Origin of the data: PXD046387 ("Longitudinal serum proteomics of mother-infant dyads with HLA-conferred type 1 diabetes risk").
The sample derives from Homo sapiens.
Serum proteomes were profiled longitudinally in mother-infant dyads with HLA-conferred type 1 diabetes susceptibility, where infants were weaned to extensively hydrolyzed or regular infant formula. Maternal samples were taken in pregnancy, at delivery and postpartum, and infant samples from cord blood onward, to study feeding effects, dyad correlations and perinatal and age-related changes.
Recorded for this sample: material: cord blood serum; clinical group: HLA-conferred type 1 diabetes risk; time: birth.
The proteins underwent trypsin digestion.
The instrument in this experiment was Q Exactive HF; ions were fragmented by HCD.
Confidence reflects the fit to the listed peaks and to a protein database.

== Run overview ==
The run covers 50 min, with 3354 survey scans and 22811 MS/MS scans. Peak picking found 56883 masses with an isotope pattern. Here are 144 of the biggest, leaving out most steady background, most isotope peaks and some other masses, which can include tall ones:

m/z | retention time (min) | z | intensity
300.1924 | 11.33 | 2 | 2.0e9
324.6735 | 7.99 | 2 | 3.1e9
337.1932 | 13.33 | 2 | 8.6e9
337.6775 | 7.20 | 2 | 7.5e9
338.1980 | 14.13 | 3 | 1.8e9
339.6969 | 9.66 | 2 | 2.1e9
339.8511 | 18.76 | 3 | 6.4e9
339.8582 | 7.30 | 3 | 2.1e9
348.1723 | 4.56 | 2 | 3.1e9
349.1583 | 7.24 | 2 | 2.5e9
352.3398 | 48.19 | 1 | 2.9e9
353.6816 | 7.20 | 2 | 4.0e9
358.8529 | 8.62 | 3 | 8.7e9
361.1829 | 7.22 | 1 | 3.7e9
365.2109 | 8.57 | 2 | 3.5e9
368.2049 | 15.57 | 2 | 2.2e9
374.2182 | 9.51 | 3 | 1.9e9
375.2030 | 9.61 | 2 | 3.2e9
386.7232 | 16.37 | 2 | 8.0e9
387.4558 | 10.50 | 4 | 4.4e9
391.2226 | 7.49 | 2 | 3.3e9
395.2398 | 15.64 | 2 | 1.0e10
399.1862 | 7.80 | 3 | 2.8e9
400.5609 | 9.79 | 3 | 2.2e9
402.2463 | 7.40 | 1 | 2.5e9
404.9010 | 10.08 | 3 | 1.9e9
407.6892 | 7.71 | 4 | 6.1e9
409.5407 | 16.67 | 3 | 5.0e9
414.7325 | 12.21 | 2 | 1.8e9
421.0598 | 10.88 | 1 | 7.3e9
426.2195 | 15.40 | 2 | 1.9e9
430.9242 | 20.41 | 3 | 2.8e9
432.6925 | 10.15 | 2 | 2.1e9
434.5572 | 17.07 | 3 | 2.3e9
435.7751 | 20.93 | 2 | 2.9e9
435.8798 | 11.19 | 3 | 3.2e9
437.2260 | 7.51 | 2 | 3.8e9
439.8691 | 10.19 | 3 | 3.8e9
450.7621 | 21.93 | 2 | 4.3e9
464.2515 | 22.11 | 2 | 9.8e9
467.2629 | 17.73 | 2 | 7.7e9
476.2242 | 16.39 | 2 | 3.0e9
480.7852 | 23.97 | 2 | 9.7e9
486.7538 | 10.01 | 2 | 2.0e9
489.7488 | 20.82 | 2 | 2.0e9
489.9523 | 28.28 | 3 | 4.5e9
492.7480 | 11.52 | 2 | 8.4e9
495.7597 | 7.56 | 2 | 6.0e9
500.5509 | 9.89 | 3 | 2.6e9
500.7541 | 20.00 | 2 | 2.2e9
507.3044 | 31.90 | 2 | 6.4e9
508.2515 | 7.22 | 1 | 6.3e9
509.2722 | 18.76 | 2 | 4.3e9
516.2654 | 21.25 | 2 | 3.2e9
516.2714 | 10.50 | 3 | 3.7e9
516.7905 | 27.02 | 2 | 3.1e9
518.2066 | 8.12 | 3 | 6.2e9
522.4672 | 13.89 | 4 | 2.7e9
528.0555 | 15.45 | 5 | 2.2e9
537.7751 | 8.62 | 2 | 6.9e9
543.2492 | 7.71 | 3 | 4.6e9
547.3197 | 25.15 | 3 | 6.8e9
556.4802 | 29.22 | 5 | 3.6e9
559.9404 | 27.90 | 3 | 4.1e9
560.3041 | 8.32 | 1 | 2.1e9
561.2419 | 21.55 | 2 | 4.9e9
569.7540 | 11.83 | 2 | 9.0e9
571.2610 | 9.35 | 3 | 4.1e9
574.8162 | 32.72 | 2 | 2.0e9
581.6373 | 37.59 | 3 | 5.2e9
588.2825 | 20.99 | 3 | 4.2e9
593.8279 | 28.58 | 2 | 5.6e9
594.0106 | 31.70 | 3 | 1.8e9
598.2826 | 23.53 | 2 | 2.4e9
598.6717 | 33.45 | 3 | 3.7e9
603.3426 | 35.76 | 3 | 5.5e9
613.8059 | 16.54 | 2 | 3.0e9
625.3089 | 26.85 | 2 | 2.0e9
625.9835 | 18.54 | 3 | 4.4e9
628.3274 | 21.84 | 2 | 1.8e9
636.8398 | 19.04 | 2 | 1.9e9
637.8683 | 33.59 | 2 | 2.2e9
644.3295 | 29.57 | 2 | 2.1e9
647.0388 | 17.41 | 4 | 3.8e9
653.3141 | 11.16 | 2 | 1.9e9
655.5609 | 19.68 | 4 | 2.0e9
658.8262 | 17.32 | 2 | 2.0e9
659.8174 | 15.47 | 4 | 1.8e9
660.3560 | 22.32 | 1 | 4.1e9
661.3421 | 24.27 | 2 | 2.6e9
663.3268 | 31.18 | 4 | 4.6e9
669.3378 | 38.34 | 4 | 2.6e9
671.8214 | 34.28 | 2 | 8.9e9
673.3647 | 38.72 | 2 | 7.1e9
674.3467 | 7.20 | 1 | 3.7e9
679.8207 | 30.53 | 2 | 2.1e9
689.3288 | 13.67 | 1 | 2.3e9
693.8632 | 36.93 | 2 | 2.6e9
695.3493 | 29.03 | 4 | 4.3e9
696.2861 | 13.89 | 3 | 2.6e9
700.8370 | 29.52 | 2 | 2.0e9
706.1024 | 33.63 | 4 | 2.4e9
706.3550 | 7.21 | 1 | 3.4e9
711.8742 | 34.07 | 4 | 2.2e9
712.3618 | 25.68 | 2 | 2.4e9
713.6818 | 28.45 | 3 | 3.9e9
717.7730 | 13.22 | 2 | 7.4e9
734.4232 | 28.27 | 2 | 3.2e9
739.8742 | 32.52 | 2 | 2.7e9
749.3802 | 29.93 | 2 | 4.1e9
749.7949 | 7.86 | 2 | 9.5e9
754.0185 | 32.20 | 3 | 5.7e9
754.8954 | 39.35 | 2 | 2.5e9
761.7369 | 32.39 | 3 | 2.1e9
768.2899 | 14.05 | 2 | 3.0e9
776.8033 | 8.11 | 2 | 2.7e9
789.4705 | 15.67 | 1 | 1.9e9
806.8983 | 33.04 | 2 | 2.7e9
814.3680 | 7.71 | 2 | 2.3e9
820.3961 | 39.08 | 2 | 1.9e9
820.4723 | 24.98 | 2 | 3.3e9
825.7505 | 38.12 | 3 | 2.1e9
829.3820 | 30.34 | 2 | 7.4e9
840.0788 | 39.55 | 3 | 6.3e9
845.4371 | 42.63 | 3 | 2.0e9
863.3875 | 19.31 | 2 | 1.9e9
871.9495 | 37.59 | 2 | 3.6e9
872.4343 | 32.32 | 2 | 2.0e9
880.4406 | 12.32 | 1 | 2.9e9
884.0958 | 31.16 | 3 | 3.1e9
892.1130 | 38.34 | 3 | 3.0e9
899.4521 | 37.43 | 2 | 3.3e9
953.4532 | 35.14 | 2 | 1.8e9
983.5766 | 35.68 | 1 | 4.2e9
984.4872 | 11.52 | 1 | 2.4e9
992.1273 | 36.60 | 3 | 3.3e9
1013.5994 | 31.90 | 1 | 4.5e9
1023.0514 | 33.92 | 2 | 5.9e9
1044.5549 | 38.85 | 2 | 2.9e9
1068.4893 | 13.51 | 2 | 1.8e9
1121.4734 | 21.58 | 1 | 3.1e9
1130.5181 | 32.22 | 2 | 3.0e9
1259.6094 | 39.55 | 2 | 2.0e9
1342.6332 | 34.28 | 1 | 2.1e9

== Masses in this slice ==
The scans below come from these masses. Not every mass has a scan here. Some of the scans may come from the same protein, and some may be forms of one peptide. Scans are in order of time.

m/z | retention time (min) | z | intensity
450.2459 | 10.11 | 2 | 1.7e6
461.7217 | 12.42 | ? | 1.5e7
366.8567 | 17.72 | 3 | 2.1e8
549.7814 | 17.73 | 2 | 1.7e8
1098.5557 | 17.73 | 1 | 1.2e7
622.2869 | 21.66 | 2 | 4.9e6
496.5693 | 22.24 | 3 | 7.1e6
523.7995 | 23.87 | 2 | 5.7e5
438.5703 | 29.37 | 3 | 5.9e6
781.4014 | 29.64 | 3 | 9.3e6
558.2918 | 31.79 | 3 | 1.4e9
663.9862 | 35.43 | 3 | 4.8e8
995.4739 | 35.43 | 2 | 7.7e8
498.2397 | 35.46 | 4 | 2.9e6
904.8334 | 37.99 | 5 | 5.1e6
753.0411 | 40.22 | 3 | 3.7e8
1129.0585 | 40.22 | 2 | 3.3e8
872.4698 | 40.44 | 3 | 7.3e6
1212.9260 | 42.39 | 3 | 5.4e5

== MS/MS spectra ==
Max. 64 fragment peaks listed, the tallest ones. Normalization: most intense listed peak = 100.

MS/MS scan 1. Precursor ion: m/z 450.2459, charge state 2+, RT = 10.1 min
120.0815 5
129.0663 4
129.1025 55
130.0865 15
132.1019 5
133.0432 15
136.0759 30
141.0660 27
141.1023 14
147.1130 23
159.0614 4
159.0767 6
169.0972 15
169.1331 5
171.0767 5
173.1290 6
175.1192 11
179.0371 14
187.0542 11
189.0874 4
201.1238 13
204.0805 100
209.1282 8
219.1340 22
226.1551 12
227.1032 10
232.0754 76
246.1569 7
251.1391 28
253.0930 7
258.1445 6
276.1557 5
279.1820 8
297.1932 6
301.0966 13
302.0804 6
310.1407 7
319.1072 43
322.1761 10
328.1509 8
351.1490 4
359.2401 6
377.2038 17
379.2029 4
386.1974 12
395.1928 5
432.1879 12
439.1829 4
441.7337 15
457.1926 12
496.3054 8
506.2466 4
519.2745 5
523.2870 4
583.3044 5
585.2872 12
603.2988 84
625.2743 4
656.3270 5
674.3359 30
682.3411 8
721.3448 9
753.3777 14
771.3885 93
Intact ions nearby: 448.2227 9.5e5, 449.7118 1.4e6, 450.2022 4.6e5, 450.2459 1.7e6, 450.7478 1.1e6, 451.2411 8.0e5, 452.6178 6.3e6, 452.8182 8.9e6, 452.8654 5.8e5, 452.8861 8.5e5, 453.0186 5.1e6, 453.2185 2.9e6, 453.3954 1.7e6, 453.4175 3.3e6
Ranking: {"KPAPETEK": "secure"}
Protein: Complement C3 (C3, P01024)
Labelled peaks:
y1 +K: 147.1130
y2 +E: 276.1557
y3 +T: 377.2038
y4 +E: 506.2466
y5 +P: 603.2988
y6 +A: 674.3359
y7 +P: 771.3885
y7 2+: 386.1974
b2 +KP: 226.1551
b3 +A: 297.1932
b5 +PE: 523.2870
b7 +TE: 753.3777
y1-H2O: 129.1025
y1-NH3: 130.0865
y2-H2O: 258.1445
y5-H2O: 585.2872
y6-H2O: 656.3270
b2-NH3: 209.1282
b3-H2O: 279.1820
precursor-NH3 2+: 441.7337
int. PET-H2O: 310.1407
int. PET: 328.1509
int. PAPE: 395.1928
int. PETE: 457.1926

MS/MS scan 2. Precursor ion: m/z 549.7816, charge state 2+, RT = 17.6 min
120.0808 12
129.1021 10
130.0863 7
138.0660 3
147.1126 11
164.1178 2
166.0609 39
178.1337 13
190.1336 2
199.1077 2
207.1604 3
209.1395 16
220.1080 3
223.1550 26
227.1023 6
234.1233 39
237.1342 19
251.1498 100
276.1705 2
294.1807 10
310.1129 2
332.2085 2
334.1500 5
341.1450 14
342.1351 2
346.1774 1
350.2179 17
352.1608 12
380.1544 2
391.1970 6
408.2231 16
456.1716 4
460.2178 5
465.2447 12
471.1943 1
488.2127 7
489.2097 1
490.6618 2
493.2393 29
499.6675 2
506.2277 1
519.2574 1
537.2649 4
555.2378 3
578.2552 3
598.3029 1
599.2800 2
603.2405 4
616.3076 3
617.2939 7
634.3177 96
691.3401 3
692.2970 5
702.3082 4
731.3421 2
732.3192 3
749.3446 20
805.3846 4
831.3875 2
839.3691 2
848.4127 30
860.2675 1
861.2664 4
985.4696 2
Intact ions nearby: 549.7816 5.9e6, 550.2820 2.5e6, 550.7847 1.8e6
Ranking: {"LHVDPENFK": "secure"}
Protein: Hemoglobin subunit gamma-2 (HBG2, P69892) (or a close relative)
Labelled peaks:
y1 +K: 147.1126
y2 +F: 294.1807
y3 +N: 408.2231
y4 +E: 537.2649
y5 +P: 634.3177
y6 +D: 749.3446
y7 +V: 848.4127
y8 +H: 985.4696
y8 2+: 493.2393
b2 +LH: 251.1498
b3 +V: 350.2179
b4 +D: 465.2447
b6 +PE: 691.3401
b6 2+: 346.1774
b7 +N: 805.3846
y1-H2O: 129.1021
y1-NH3: 130.0863
y2-H2O: 276.1705
y3-NH3: 391.1970
y4-H2O: 519.2574
y5-H2O: 616.3076
y5-NH3: 617.2939
y6-NH3: 732.3192
y7-NH3: 831.3875
b3-H2O: 332.2085
a2: 223.1550
int. PE-CO: 199.1077
int. HV-CO: 209.1395
int. PE: 227.1023
int. HV: 237.1342
int. PEN: 341.1450
int. HVD: 352.1608
int. DPEN: 456.1716
int. PENF: 488.2127
imm F: 120.0808

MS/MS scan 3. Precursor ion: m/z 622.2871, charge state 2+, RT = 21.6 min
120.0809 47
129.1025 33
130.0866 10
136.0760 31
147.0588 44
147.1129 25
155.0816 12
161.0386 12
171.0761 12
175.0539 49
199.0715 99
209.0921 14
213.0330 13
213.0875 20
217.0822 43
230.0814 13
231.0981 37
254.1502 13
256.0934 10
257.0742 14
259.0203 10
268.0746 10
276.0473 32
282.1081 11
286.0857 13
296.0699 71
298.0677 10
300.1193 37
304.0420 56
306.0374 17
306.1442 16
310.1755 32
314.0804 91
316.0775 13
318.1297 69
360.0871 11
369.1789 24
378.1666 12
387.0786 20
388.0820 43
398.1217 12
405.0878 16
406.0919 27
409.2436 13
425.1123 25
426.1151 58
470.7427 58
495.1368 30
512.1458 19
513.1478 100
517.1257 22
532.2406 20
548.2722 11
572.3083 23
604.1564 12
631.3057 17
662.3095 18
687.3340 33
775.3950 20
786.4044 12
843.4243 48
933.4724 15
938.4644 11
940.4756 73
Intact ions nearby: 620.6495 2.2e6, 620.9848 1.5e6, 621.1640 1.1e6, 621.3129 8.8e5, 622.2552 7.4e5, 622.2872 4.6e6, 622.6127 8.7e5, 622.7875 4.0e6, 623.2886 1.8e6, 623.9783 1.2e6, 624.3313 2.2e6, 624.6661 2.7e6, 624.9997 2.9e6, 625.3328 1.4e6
Ranking: {"ACEPGVDYVYK": "secure"}
Protein: Complement C3 (C3, P01024)
Labelled peaks:
y1 +K: 147.1129
y2 +Y: 310.1755
y3 +V: 409.2436
y4 +Y: 572.3083
y5 +D: 687.3340
y6 +V: 786.4044
y7 +G: 843.4243
y8 +P: 940.4756
y8 2+: 470.7427
b2 +AC: 175.0539
y1-H2O: 129.1025
y1-NH3: 130.0866
b3-H2O: 286.0857
a2: 147.0588
int. PGV: 254.1502
int. PGVD: 369.1789
int. VDY: 378.1666
int. PGVDY: 532.2406
int. PGVDYV: 631.3057
imm Y: 136.0760

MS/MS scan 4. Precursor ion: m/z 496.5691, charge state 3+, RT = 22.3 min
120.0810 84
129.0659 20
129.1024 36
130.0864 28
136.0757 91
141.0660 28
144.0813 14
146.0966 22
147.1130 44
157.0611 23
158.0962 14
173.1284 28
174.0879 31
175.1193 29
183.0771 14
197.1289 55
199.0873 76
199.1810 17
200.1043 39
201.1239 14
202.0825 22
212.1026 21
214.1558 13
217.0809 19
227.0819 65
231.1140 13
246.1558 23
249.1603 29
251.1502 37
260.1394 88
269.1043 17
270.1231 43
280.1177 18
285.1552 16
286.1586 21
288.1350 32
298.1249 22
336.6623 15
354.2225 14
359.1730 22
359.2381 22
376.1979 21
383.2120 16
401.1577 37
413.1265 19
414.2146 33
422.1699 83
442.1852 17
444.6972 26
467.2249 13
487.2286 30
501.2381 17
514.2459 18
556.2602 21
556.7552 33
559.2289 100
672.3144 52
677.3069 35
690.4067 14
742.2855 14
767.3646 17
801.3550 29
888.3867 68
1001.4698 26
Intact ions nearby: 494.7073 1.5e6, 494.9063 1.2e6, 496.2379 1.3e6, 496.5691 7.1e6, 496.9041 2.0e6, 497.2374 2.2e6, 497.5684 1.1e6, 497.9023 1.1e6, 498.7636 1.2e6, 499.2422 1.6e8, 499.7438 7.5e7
Ranking: {"GT[-18.0106]FAQLSELHC[+57.0215]DK": "probable"}
Protein: Hemoglobin subunit gamma-2 (HBG2, P69892) (or a close relative)
Labelled peaks:
y1 +K: 147.1130
y3 +C[+57.0215]D: 422.1699
y4 +H: 559.2289
y4 2+: 280.1177
y5 +L: 672.3144
y5 2+: 336.6623
y6 +E: 801.3550
y7 +S: 888.3867
y7 2+: 444.6972
y8 +L: 1001.4698
y8 2+: 501.2381
b2 +GT[-18.0106]: 141.0660
b3 +F: 288.1350
b4 +A: 359.1730
b5 +Q: 487.2286
y1-H2O: 129.1024
y1-NH3: 130.0864
y9-H2O 2+: 556.2602
y9-NH3 2+: 556.7552
b3-H2O: 270.1231
a3: 260.1394
int. LS-CO: 173.1284
int. AQ: 200.1043
int. LS: 201.1239
int. SE: 217.0809
int. T[-18.0106]F: 231.1140
int. LH: 251.1502
int. HC[+57.0215]D: 413.1265
int. SELH: 467.2249
imm F: 120.0810

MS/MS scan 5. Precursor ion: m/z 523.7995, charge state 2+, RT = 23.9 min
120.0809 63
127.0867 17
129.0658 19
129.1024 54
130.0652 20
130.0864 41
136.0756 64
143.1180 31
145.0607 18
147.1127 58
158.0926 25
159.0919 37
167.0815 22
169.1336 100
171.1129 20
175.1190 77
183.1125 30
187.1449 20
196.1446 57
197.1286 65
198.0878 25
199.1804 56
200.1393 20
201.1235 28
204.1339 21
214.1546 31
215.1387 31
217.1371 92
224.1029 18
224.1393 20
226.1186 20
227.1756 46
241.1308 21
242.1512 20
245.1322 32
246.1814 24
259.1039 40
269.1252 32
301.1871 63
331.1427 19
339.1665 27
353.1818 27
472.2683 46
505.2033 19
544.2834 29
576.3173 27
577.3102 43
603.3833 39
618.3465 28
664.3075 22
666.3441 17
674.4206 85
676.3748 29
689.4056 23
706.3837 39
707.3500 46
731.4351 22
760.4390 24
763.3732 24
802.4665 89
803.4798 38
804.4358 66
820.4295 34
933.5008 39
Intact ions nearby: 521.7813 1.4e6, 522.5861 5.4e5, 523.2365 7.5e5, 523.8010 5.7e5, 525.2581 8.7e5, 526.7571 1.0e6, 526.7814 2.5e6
Ranking: {"IMAIEQTIK": "secure"}
Protein: Complement C3 (C3, P01024)
Labelled peaks:
y1 +K: 147.1127
y5: 618.3465
y6 +I: 731.4351
y7 +A: 802.4665
y8 +M: 933.5008
b2 +IM: 245.1322
y1-H2O: 129.1024
y1-NH3: 130.0864
a2: 217.1371

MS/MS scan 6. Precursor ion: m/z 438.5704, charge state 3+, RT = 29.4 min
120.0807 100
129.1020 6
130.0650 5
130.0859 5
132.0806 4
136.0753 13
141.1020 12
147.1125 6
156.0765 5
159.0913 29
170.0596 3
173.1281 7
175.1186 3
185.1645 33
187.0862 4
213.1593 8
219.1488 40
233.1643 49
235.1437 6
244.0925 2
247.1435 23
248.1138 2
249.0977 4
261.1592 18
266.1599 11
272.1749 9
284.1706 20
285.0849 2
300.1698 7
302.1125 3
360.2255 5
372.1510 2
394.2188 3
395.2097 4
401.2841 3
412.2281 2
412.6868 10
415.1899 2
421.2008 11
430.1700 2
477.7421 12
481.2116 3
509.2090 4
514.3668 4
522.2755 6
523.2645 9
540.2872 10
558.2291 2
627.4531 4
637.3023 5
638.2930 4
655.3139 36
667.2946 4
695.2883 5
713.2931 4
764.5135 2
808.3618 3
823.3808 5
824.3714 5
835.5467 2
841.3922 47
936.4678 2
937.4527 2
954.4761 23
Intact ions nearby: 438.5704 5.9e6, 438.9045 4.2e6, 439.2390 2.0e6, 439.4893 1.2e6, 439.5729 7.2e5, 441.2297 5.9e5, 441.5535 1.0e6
Ranking: {"LFVLWDQQHK": "secure"}
Protein: Plasma protease C1 inhibitor (SERPING1, P05155)
Labelled peaks:
y1 +K: 147.1125
y2 +H: 284.1706
y3 +Q: 412.2281
y4 +Q: 540.2872
y5 +D: 655.3139
y6 +W: 841.3922
y6 2+: 421.2008
y7 +L: 954.4761
y7 2+: 477.7421
b2 +LF: 261.1592
b3 +V: 360.2255
y1-H2O: 129.1020
y1-NH3: 130.0859
y2-H2O: 266.1599
y3-H2O: 394.2188
y4-H2O: 522.2755
y4-NH3: 523.2645
y5-H2O: 637.3023
y5-NH3: 638.2930
y6-H2O: 823.3808
y6-NH3: 824.3714
y6-NH3 2+: 412.6868
y7-H2O: 936.4678
y7-NH3: 937.4527
a2: 233.1643
int. VL-CO: 185.1645
int. VL: 213.1593
int. FV-CO: 219.1488
int. DQ: 244.0925
int. FV: 247.1435
int. LW-CO: 272.1749
int. LW: 300.1698
int. WD: 302.1125
int. DQQ: 372.1510
int. WDQ: 430.1700
int. DQQH: 509.2090
int. WDQQ: 558.2291
imm F: 120.0807
imm W: 159.0913

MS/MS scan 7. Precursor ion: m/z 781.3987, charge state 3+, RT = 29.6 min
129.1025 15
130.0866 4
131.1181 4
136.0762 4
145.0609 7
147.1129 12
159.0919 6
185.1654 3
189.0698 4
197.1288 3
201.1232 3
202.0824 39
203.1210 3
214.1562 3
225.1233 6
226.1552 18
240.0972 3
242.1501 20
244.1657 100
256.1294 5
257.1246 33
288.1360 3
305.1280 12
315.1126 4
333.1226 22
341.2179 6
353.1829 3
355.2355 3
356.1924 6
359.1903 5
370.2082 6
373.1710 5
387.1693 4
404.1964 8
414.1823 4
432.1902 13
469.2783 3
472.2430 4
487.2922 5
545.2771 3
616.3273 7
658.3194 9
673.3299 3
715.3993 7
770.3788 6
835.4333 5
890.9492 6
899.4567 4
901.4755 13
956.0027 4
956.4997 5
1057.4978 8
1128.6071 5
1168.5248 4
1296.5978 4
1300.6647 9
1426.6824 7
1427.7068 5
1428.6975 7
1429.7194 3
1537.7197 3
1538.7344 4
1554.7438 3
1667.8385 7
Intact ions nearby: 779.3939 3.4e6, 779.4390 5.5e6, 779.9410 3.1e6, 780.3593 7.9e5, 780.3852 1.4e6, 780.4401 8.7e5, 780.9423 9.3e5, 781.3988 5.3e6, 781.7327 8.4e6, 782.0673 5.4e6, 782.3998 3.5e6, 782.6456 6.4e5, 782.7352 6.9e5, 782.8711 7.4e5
Ranking: {"SGGMVLQLQQGDQVWVEKDPK": "secure"}
Protein: Complement C1q subcomponent subunit A (C1QA, P02745)
Labelled peaks:
y1 +K: 147.1129
y2 +P: 244.1657
y3 +D: 359.1903
y4 +K: 487.2922
y5 +E: 616.3273
y6 +V: 715.3993
y7 +W: 901.4755
y9 +QV: 1128.6071
y11 +GD: 1300.6647
y12 +Q: 1428.6975
y14 2+ +LQ: 835.4333
y15 2+ +Q: 899.4567
y16 2+ +L: 956.0027
b2 +SG: 145.0609
b3 +G: 202.0824
b4 +M: 333.1226
b5 +V: 432.1902
b6 +L: 545.2771
b7 +Q: 673.3299
y1-H2O: 129.1025
y1-NH3: 130.0866
y2-H2O: 226.1552
y4-H2O: 469.2783
y13-H2O: 1538.7344
y13-NH3 2+: 770.3788
y15-NH3 2+: 890.9492
b4-H2O: 315.1126
b5-H2O: 414.1823
a4: 305.1280
a5: 404.1964
int. GM: 189.0698
int. LQ-CO: 214.1562
int. LQ: 242.1501
int. QQ: 257.1246
int. GMV: 288.1360
int. VLQ: 341.2179
int. LQL: 355.2355
int. QLQ: 370.2082
int. EKD: 373.1710
int. VEKD: 472.2430
imm W: 159.0919
y16 2+ 13C: 956.4997

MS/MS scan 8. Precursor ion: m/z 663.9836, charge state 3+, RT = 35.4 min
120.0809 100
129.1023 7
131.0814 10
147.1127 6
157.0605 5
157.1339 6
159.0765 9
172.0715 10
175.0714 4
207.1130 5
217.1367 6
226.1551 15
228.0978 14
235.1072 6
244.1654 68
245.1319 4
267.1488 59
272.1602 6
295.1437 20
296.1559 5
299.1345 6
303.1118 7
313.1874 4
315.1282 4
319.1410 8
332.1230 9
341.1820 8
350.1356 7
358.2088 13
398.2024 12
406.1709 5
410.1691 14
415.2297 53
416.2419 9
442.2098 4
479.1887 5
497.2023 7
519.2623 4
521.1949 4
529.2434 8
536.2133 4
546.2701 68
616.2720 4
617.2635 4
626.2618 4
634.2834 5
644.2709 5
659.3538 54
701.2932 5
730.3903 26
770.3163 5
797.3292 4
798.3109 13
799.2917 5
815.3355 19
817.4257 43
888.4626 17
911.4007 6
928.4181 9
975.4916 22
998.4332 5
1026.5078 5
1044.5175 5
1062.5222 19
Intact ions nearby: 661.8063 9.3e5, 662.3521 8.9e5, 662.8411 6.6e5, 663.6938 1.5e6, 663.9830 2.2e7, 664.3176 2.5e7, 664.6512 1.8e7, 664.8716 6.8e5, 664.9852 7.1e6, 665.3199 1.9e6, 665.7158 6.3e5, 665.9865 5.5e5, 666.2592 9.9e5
Ranking: {"FFDSFGNLSSASAIMGNPK": "secure"}
Protein: Hemoglobin subunit gamma-2 (HBG2, P69892) (or a close relative)
Labelled peaks:
y1 +K: 147.1127
y2 +P: 244.1654
y3 +N: 358.2088
y4 +G: 415.2297
y5 +M: 546.2701
y6 +I: 659.3538
y7 +A: 730.3903
y8 +S: 817.4257
y9 +A: 888.4626
y10 +S: 975.4916
y11 +S: 1062.5222
b2 +FF: 295.1437
b3 +D: 410.1691
b4 +S: 497.2023
b5 +F: 644.2709
b6 +G: 701.2932
b7 +N: 815.3355
b8 +L: 928.4181
y1-H2O: 129.1023
y2-H2O: 226.1551
y3-NH3: 341.1820
y4-NH3: 398.2024
y5-NH3: 529.2434
y11-H2O: 1044.5175
b4-H2O: 479.1887
b5-H2O: 626.2618
b7-H2O: 797.3292
b7-NH3: 798.3109
b8-NH3: 911.4007
b9-NH3: 998.4332
a2: 267.1488
a5: 616.2720
int. SA-CO: 131.0814
int. SS-H2O: 157.0605
int. SA: 159.0765
int. GN: 172.0715
int. SS: 175.0714
int. SF-CO: 207.1130
int. IM-CO: 217.1367
int. SF: 235.1072
int. IM: 245.1319
int. SAI: 272.1602
int. MGN: 303.1118
int. FGN: 319.1410
int. FDS-H2O: 332.1230
int. FDS: 350.1356
int. SFGN: 406.1709
imm F: 120.0809

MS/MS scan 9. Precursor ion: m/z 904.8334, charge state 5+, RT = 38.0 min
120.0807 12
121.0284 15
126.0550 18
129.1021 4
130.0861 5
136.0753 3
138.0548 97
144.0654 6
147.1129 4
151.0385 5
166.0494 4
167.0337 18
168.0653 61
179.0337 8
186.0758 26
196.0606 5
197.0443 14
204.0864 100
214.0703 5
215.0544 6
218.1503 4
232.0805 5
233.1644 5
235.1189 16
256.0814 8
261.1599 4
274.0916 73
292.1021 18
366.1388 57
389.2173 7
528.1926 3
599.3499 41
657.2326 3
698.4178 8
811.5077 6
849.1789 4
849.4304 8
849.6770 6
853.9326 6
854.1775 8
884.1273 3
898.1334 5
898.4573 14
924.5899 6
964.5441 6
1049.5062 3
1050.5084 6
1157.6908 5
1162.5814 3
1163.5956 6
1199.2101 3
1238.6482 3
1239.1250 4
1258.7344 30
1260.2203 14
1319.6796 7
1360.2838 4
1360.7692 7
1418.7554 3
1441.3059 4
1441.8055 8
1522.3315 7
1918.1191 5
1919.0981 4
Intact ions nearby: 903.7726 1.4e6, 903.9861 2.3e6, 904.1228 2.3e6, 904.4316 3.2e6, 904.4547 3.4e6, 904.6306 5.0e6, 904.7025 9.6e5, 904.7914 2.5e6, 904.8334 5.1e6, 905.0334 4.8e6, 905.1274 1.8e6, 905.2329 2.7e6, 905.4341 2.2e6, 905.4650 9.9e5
Ranking: {"VGQLQLSHN[+2204.7724]LSLVILVPQNLK with an M+2 precursor": "probable"}
Protein: Plasma protease C1 inhibitor (SERPING1, P05155)
Labelled peaks:
y1 +K: 147.1129
y5: 599.3499
y6 +V: 698.4178
y7 +L: 811.5077
y8 +I: 924.5899
y1-NH3: 130.0861
a2: 129.1021
HexNAc fragment oxonium: 138.0548
HexNAc fragment oxonium: 144.0654
HexNAc-2H2O oxonium: 168.0653
HexNAc-H2O oxonium: 186.0758
HexNAc oxonium: 204.0864
NeuAc-H2O oxonium: 274.0916
NeuAc oxonium: 292.1021
HexHexNAc oxonium: 366.1388
Hex2HexNAc oxonium: 528.1926
HexHexNAcNeuAc oxonium: 657.2326
Y1 2+: 1258.7344
Y2 2+: 1360.2838
Y3 2+: 1441.3059
Y4 2+: 1522.3315
Y3 2+ 13C: 1441.8055

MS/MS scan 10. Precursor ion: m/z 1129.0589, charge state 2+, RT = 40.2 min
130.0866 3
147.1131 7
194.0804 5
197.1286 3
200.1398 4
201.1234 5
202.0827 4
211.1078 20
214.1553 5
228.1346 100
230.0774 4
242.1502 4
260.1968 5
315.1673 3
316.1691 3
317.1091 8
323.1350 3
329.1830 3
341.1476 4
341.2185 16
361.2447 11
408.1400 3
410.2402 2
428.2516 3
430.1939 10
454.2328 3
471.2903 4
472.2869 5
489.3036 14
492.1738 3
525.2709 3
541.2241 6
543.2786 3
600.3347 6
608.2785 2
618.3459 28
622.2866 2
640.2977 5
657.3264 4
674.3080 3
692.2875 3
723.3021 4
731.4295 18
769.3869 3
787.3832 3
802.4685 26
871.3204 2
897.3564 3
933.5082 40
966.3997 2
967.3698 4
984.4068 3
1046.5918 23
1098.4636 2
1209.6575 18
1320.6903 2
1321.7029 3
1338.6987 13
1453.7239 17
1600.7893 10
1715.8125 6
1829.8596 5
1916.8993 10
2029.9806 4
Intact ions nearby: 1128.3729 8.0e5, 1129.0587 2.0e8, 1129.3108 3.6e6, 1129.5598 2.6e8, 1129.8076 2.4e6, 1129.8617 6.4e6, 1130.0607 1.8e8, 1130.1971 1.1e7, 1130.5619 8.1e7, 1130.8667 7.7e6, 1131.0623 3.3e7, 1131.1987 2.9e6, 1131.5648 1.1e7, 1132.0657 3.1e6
Relative to scan 5, the neutral mass is about 1210.52 Da heavier. Recurring here: that scan's y1, y5, y6, y7 and y8.
Ranking: {"VQLSNDFDEYIMAIEQTIK": "secure"}
Protein: Complement C3 (C3, P01024)
Labelled peaks:
y1 +K: 147.1131
y2 +I: 260.1968
y3 +T: 361.2447
y4 +Q: 489.3036
y5 +E: 618.3459
y6 +I: 731.4295
y7 +A: 802.4685
y8 +M: 933.5082
y9 +I: 1046.5918
y10 +Y: 1209.6575
y11 +E: 1338.6987
y12 +D: 1453.7239
y13 +F: 1600.7893
y14 +D: 1715.8125
y15 +N: 1829.8596
y16 +S: 1916.8993
y17 +L: 2029.9806
b2 +VQ: 228.1346
b3 +L: 341.2185
b4 +S: 428.2516
b6 +ND: 657.3264
y1-NH3: 130.0866
y4-H2O: 471.2903
y5-H2O: 600.3347
y11-H2O: 1320.6903
b2-NH3: 211.1078
b4-H2O: 410.2402
b5-NH3: 525.2709
b6-NH3: 640.2977
a2: 200.1398
int. LS: 201.1234
int. SN: 202.0827
int. QL-CO: 214.1553
int. ND: 230.0774
int. QL: 242.1502
int. LSN: 315.1673
int. IMA: 316.1691
int. SND: 317.1091
int. QLS: 329.1830
int. DEY: 408.1400
int. LSND: 430.1939
int. NDFD: 492.1738
y11-H2O 13C: 1321.7029

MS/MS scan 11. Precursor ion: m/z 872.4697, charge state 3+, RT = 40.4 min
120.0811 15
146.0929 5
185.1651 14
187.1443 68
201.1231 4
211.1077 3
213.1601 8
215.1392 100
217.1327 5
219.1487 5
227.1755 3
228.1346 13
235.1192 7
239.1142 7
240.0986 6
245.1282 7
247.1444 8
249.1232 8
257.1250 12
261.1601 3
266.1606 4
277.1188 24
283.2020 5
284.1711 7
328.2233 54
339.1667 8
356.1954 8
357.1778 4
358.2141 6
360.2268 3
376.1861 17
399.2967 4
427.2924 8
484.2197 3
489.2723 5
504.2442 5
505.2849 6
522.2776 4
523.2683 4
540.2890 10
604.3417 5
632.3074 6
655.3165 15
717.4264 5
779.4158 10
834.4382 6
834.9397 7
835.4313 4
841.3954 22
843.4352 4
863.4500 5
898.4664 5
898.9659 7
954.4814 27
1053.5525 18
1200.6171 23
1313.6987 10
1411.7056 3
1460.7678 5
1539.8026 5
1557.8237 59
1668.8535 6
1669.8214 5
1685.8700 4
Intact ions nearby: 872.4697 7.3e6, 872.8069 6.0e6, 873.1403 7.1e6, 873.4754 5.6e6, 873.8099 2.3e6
Against scan 6, this peptide measures about 1301.70 Da heavier. Shared peaks include that scan's y2, y4, y5, y6 and y7.
Ranking: {"TLLVFEVQQPFLFVLWDQQHK": "secure"}
Protein: Plasma protease C1 inhibitor (SERPING1, P05155)
Labelled peaks:
y2 +HK: 284.1711
y4 +QQ: 540.2890
y5 +D: 655.3165
y6 +W: 841.3954
y7 +L: 954.4814
y8 +V: 1053.5525
y9 +F: 1200.6171
y10 +L: 1313.6987
y11 +F: 1460.7678
y12 +P: 1557.8237
y12 2+: 779.4158
y13 +Q: 1685.8700
b2 +TL: 215.1392
b3 +L: 328.2233
b4 +V: 427.2924
y2-H2O: 266.1606
y4-H2O: 522.2776
y4-NH3: 523.2683
y12-H2O: 1539.8026
y13-NH3: 1668.8535
y13-H2O 2+: 834.4382
y14-H2O 2+: 898.4664
y14-NH3 2+: 898.9659
a2: 187.1443
a4: 399.2967
int. LV-CO: 185.1651
int. LV: 213.1601
int. PF-CO: 217.1327
int. VF-CO: 219.1487
int. LL: 227.1755
int. VQ: 228.1346
int. PF: 245.1282
int. VF: 247.1444
int. FE-CO: 249.1232
int. QQ: 257.1250
int. FL: 261.1601
int. FE: 277.1188
int. EVQ-H2O: 339.1667
int. VQQ: 356.1954
int. EVQ: 357.1778
int. PFL: 358.2141
int. LVF: 360.2268
int. VFE: 376.1861
int. LVFE: 489.2723
int. FEVQ: 504.2442
int. PFLF: 505.2849
imm F: 120.0811
y13-H2O 2+ 13C: 834.9397

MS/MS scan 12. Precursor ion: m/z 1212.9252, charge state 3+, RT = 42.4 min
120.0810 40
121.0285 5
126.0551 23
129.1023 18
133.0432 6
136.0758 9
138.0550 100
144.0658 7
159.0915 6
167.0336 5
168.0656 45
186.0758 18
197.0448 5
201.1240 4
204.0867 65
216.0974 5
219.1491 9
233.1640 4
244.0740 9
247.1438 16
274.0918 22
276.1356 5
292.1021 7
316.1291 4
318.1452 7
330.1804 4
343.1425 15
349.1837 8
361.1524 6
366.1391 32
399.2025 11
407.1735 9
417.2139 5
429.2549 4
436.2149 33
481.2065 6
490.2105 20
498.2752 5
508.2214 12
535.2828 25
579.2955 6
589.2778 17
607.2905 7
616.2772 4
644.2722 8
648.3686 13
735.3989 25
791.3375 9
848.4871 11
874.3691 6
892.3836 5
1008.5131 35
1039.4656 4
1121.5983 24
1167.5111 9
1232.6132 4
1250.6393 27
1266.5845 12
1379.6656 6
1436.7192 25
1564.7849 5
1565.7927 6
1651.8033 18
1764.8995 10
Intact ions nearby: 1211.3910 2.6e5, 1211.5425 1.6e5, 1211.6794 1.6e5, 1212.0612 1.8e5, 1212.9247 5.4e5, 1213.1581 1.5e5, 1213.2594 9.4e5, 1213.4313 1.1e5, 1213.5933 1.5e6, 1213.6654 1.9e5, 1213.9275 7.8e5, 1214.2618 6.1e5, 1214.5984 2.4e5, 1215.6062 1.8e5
Ranking: {"FVC[+57.0215]TVPGYYYFTFQVLSQWEIC[+57.0215]LSIVSSSR": "secure"}
Protein: Complement C1q subcomponent subunit A (C1QA, P02745)
Labelled peaks:
y3 +SSR: 349.1837
y4 +S: 436.2149
y5 +V: 535.2828
y6 +I: 648.3686
y7 +S: 735.3989
y8 +L: 848.4871
y9 +C[+57.0215]: 1008.5131
y10 +I: 1121.5983
y11 +E: 1250.6393
y12 +W: 1436.7192
y13 +Q: 1564.7849
y14 +S: 1651.8033
y15 +L: 1764.8995
b2 +FV: 247.1438
b3 +C[+57.0215]: 407.1735
b4 +T: 508.2214
b5 +V: 607.2905
b4-H2O: 490.2105
b5-H2O: 589.2778
a2: 219.1491
a5: 579.2955
int. TV: 201.1240
int. SQ: 216.0974
int. FQ: 276.1356
int. WE: 316.1291
int. PGY: 318.1452
int. VC[+57.0215]T-H2O: 343.1425
int. VC[+57.0215]T: 361.1524
int. VPGY: 417.2139
int. PGYY: 481.2065
int. PGYYY: 644.2722
int. PGYYYF: 791.3375
imm F: 120.0810
imm C(cam): 133.0432
imm Y: 136.0758
imm W: 159.0915
y13 13C: 1565.7927

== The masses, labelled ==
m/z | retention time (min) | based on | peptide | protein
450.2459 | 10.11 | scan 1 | KPAPETEK | C3
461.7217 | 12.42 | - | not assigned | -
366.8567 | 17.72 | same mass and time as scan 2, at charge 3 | LHVDPENFK | HBG2 (or a close relative)
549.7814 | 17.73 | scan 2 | LHVDPENFK | HBG2 (or a close relative)
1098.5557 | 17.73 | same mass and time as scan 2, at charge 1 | LHVDPENFK | HBG2 (or a close relative)
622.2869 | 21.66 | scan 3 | ACEPGVDYVYK | C3
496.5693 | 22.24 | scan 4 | GT[-18.0106]FAQLSELHC[+57.0215]DK | HBG2 (or a close relative)
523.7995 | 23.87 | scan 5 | IMAIEQTIK | C3
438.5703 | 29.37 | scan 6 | LFVLWDQQHK | SERPING1
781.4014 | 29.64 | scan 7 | SGGMVLQLQQGDQVWVEKDPK | C1QA
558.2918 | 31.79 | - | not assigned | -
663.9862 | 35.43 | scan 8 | FFDSFGNLSSASAIMGNPK | HBG2 (or a close relative)
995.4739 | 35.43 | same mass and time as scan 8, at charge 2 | FFDSFGNLSSASAIMGNPK | HBG2 (or a close relative)
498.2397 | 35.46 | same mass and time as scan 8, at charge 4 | FFDSFGNLSSASAIMGNPK | HBG2 (or a close relative)
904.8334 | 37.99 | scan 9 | VGQLQLSHN[+2204.7724]LSLVILVPQNLK with an M+2 precursor | SERPING1
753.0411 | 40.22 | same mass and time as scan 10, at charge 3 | VQLSNDFDEYIMAIEQTIK | C3
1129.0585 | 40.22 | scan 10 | VQLSNDFDEYIMAIEQTIK | C3
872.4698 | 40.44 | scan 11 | TLLVFEVQQPFLFVLWDQQHK | SERPING1
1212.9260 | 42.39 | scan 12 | FVC[+57.0215]TVPGYYYFTFQVLSQWEIC[+57.0215]LSIVSSSR | C1QA

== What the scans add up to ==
- Scans 1, 3, 5 and 10: 4 peptides of Complement C3 (C3, P01024). These scans cover residues 1368-1375, 1536-1546 and 1552-1570 of its 1663 residues.
- Scans 2, 4 and 8: 3 peptides of Hemoglobin subunit gamma-2 (HBG2, P69892). These scans cover residues 42-60 and 84-105 of its 147 residues. Each could also come from a close relative.
- Scans 6, 9 and 11: 3 peptides of Plasma protease C1 inhibitor (SERPING1, P05155). These scans cover residues 344-364 and 467-487 of its 500 residues.
- Scans 7 and 12: 2 peptides of Complement C1q subcomponent subunit A (C1QA, P02745). These scans cover residues 151-180 and 202-222 of its 245 residues.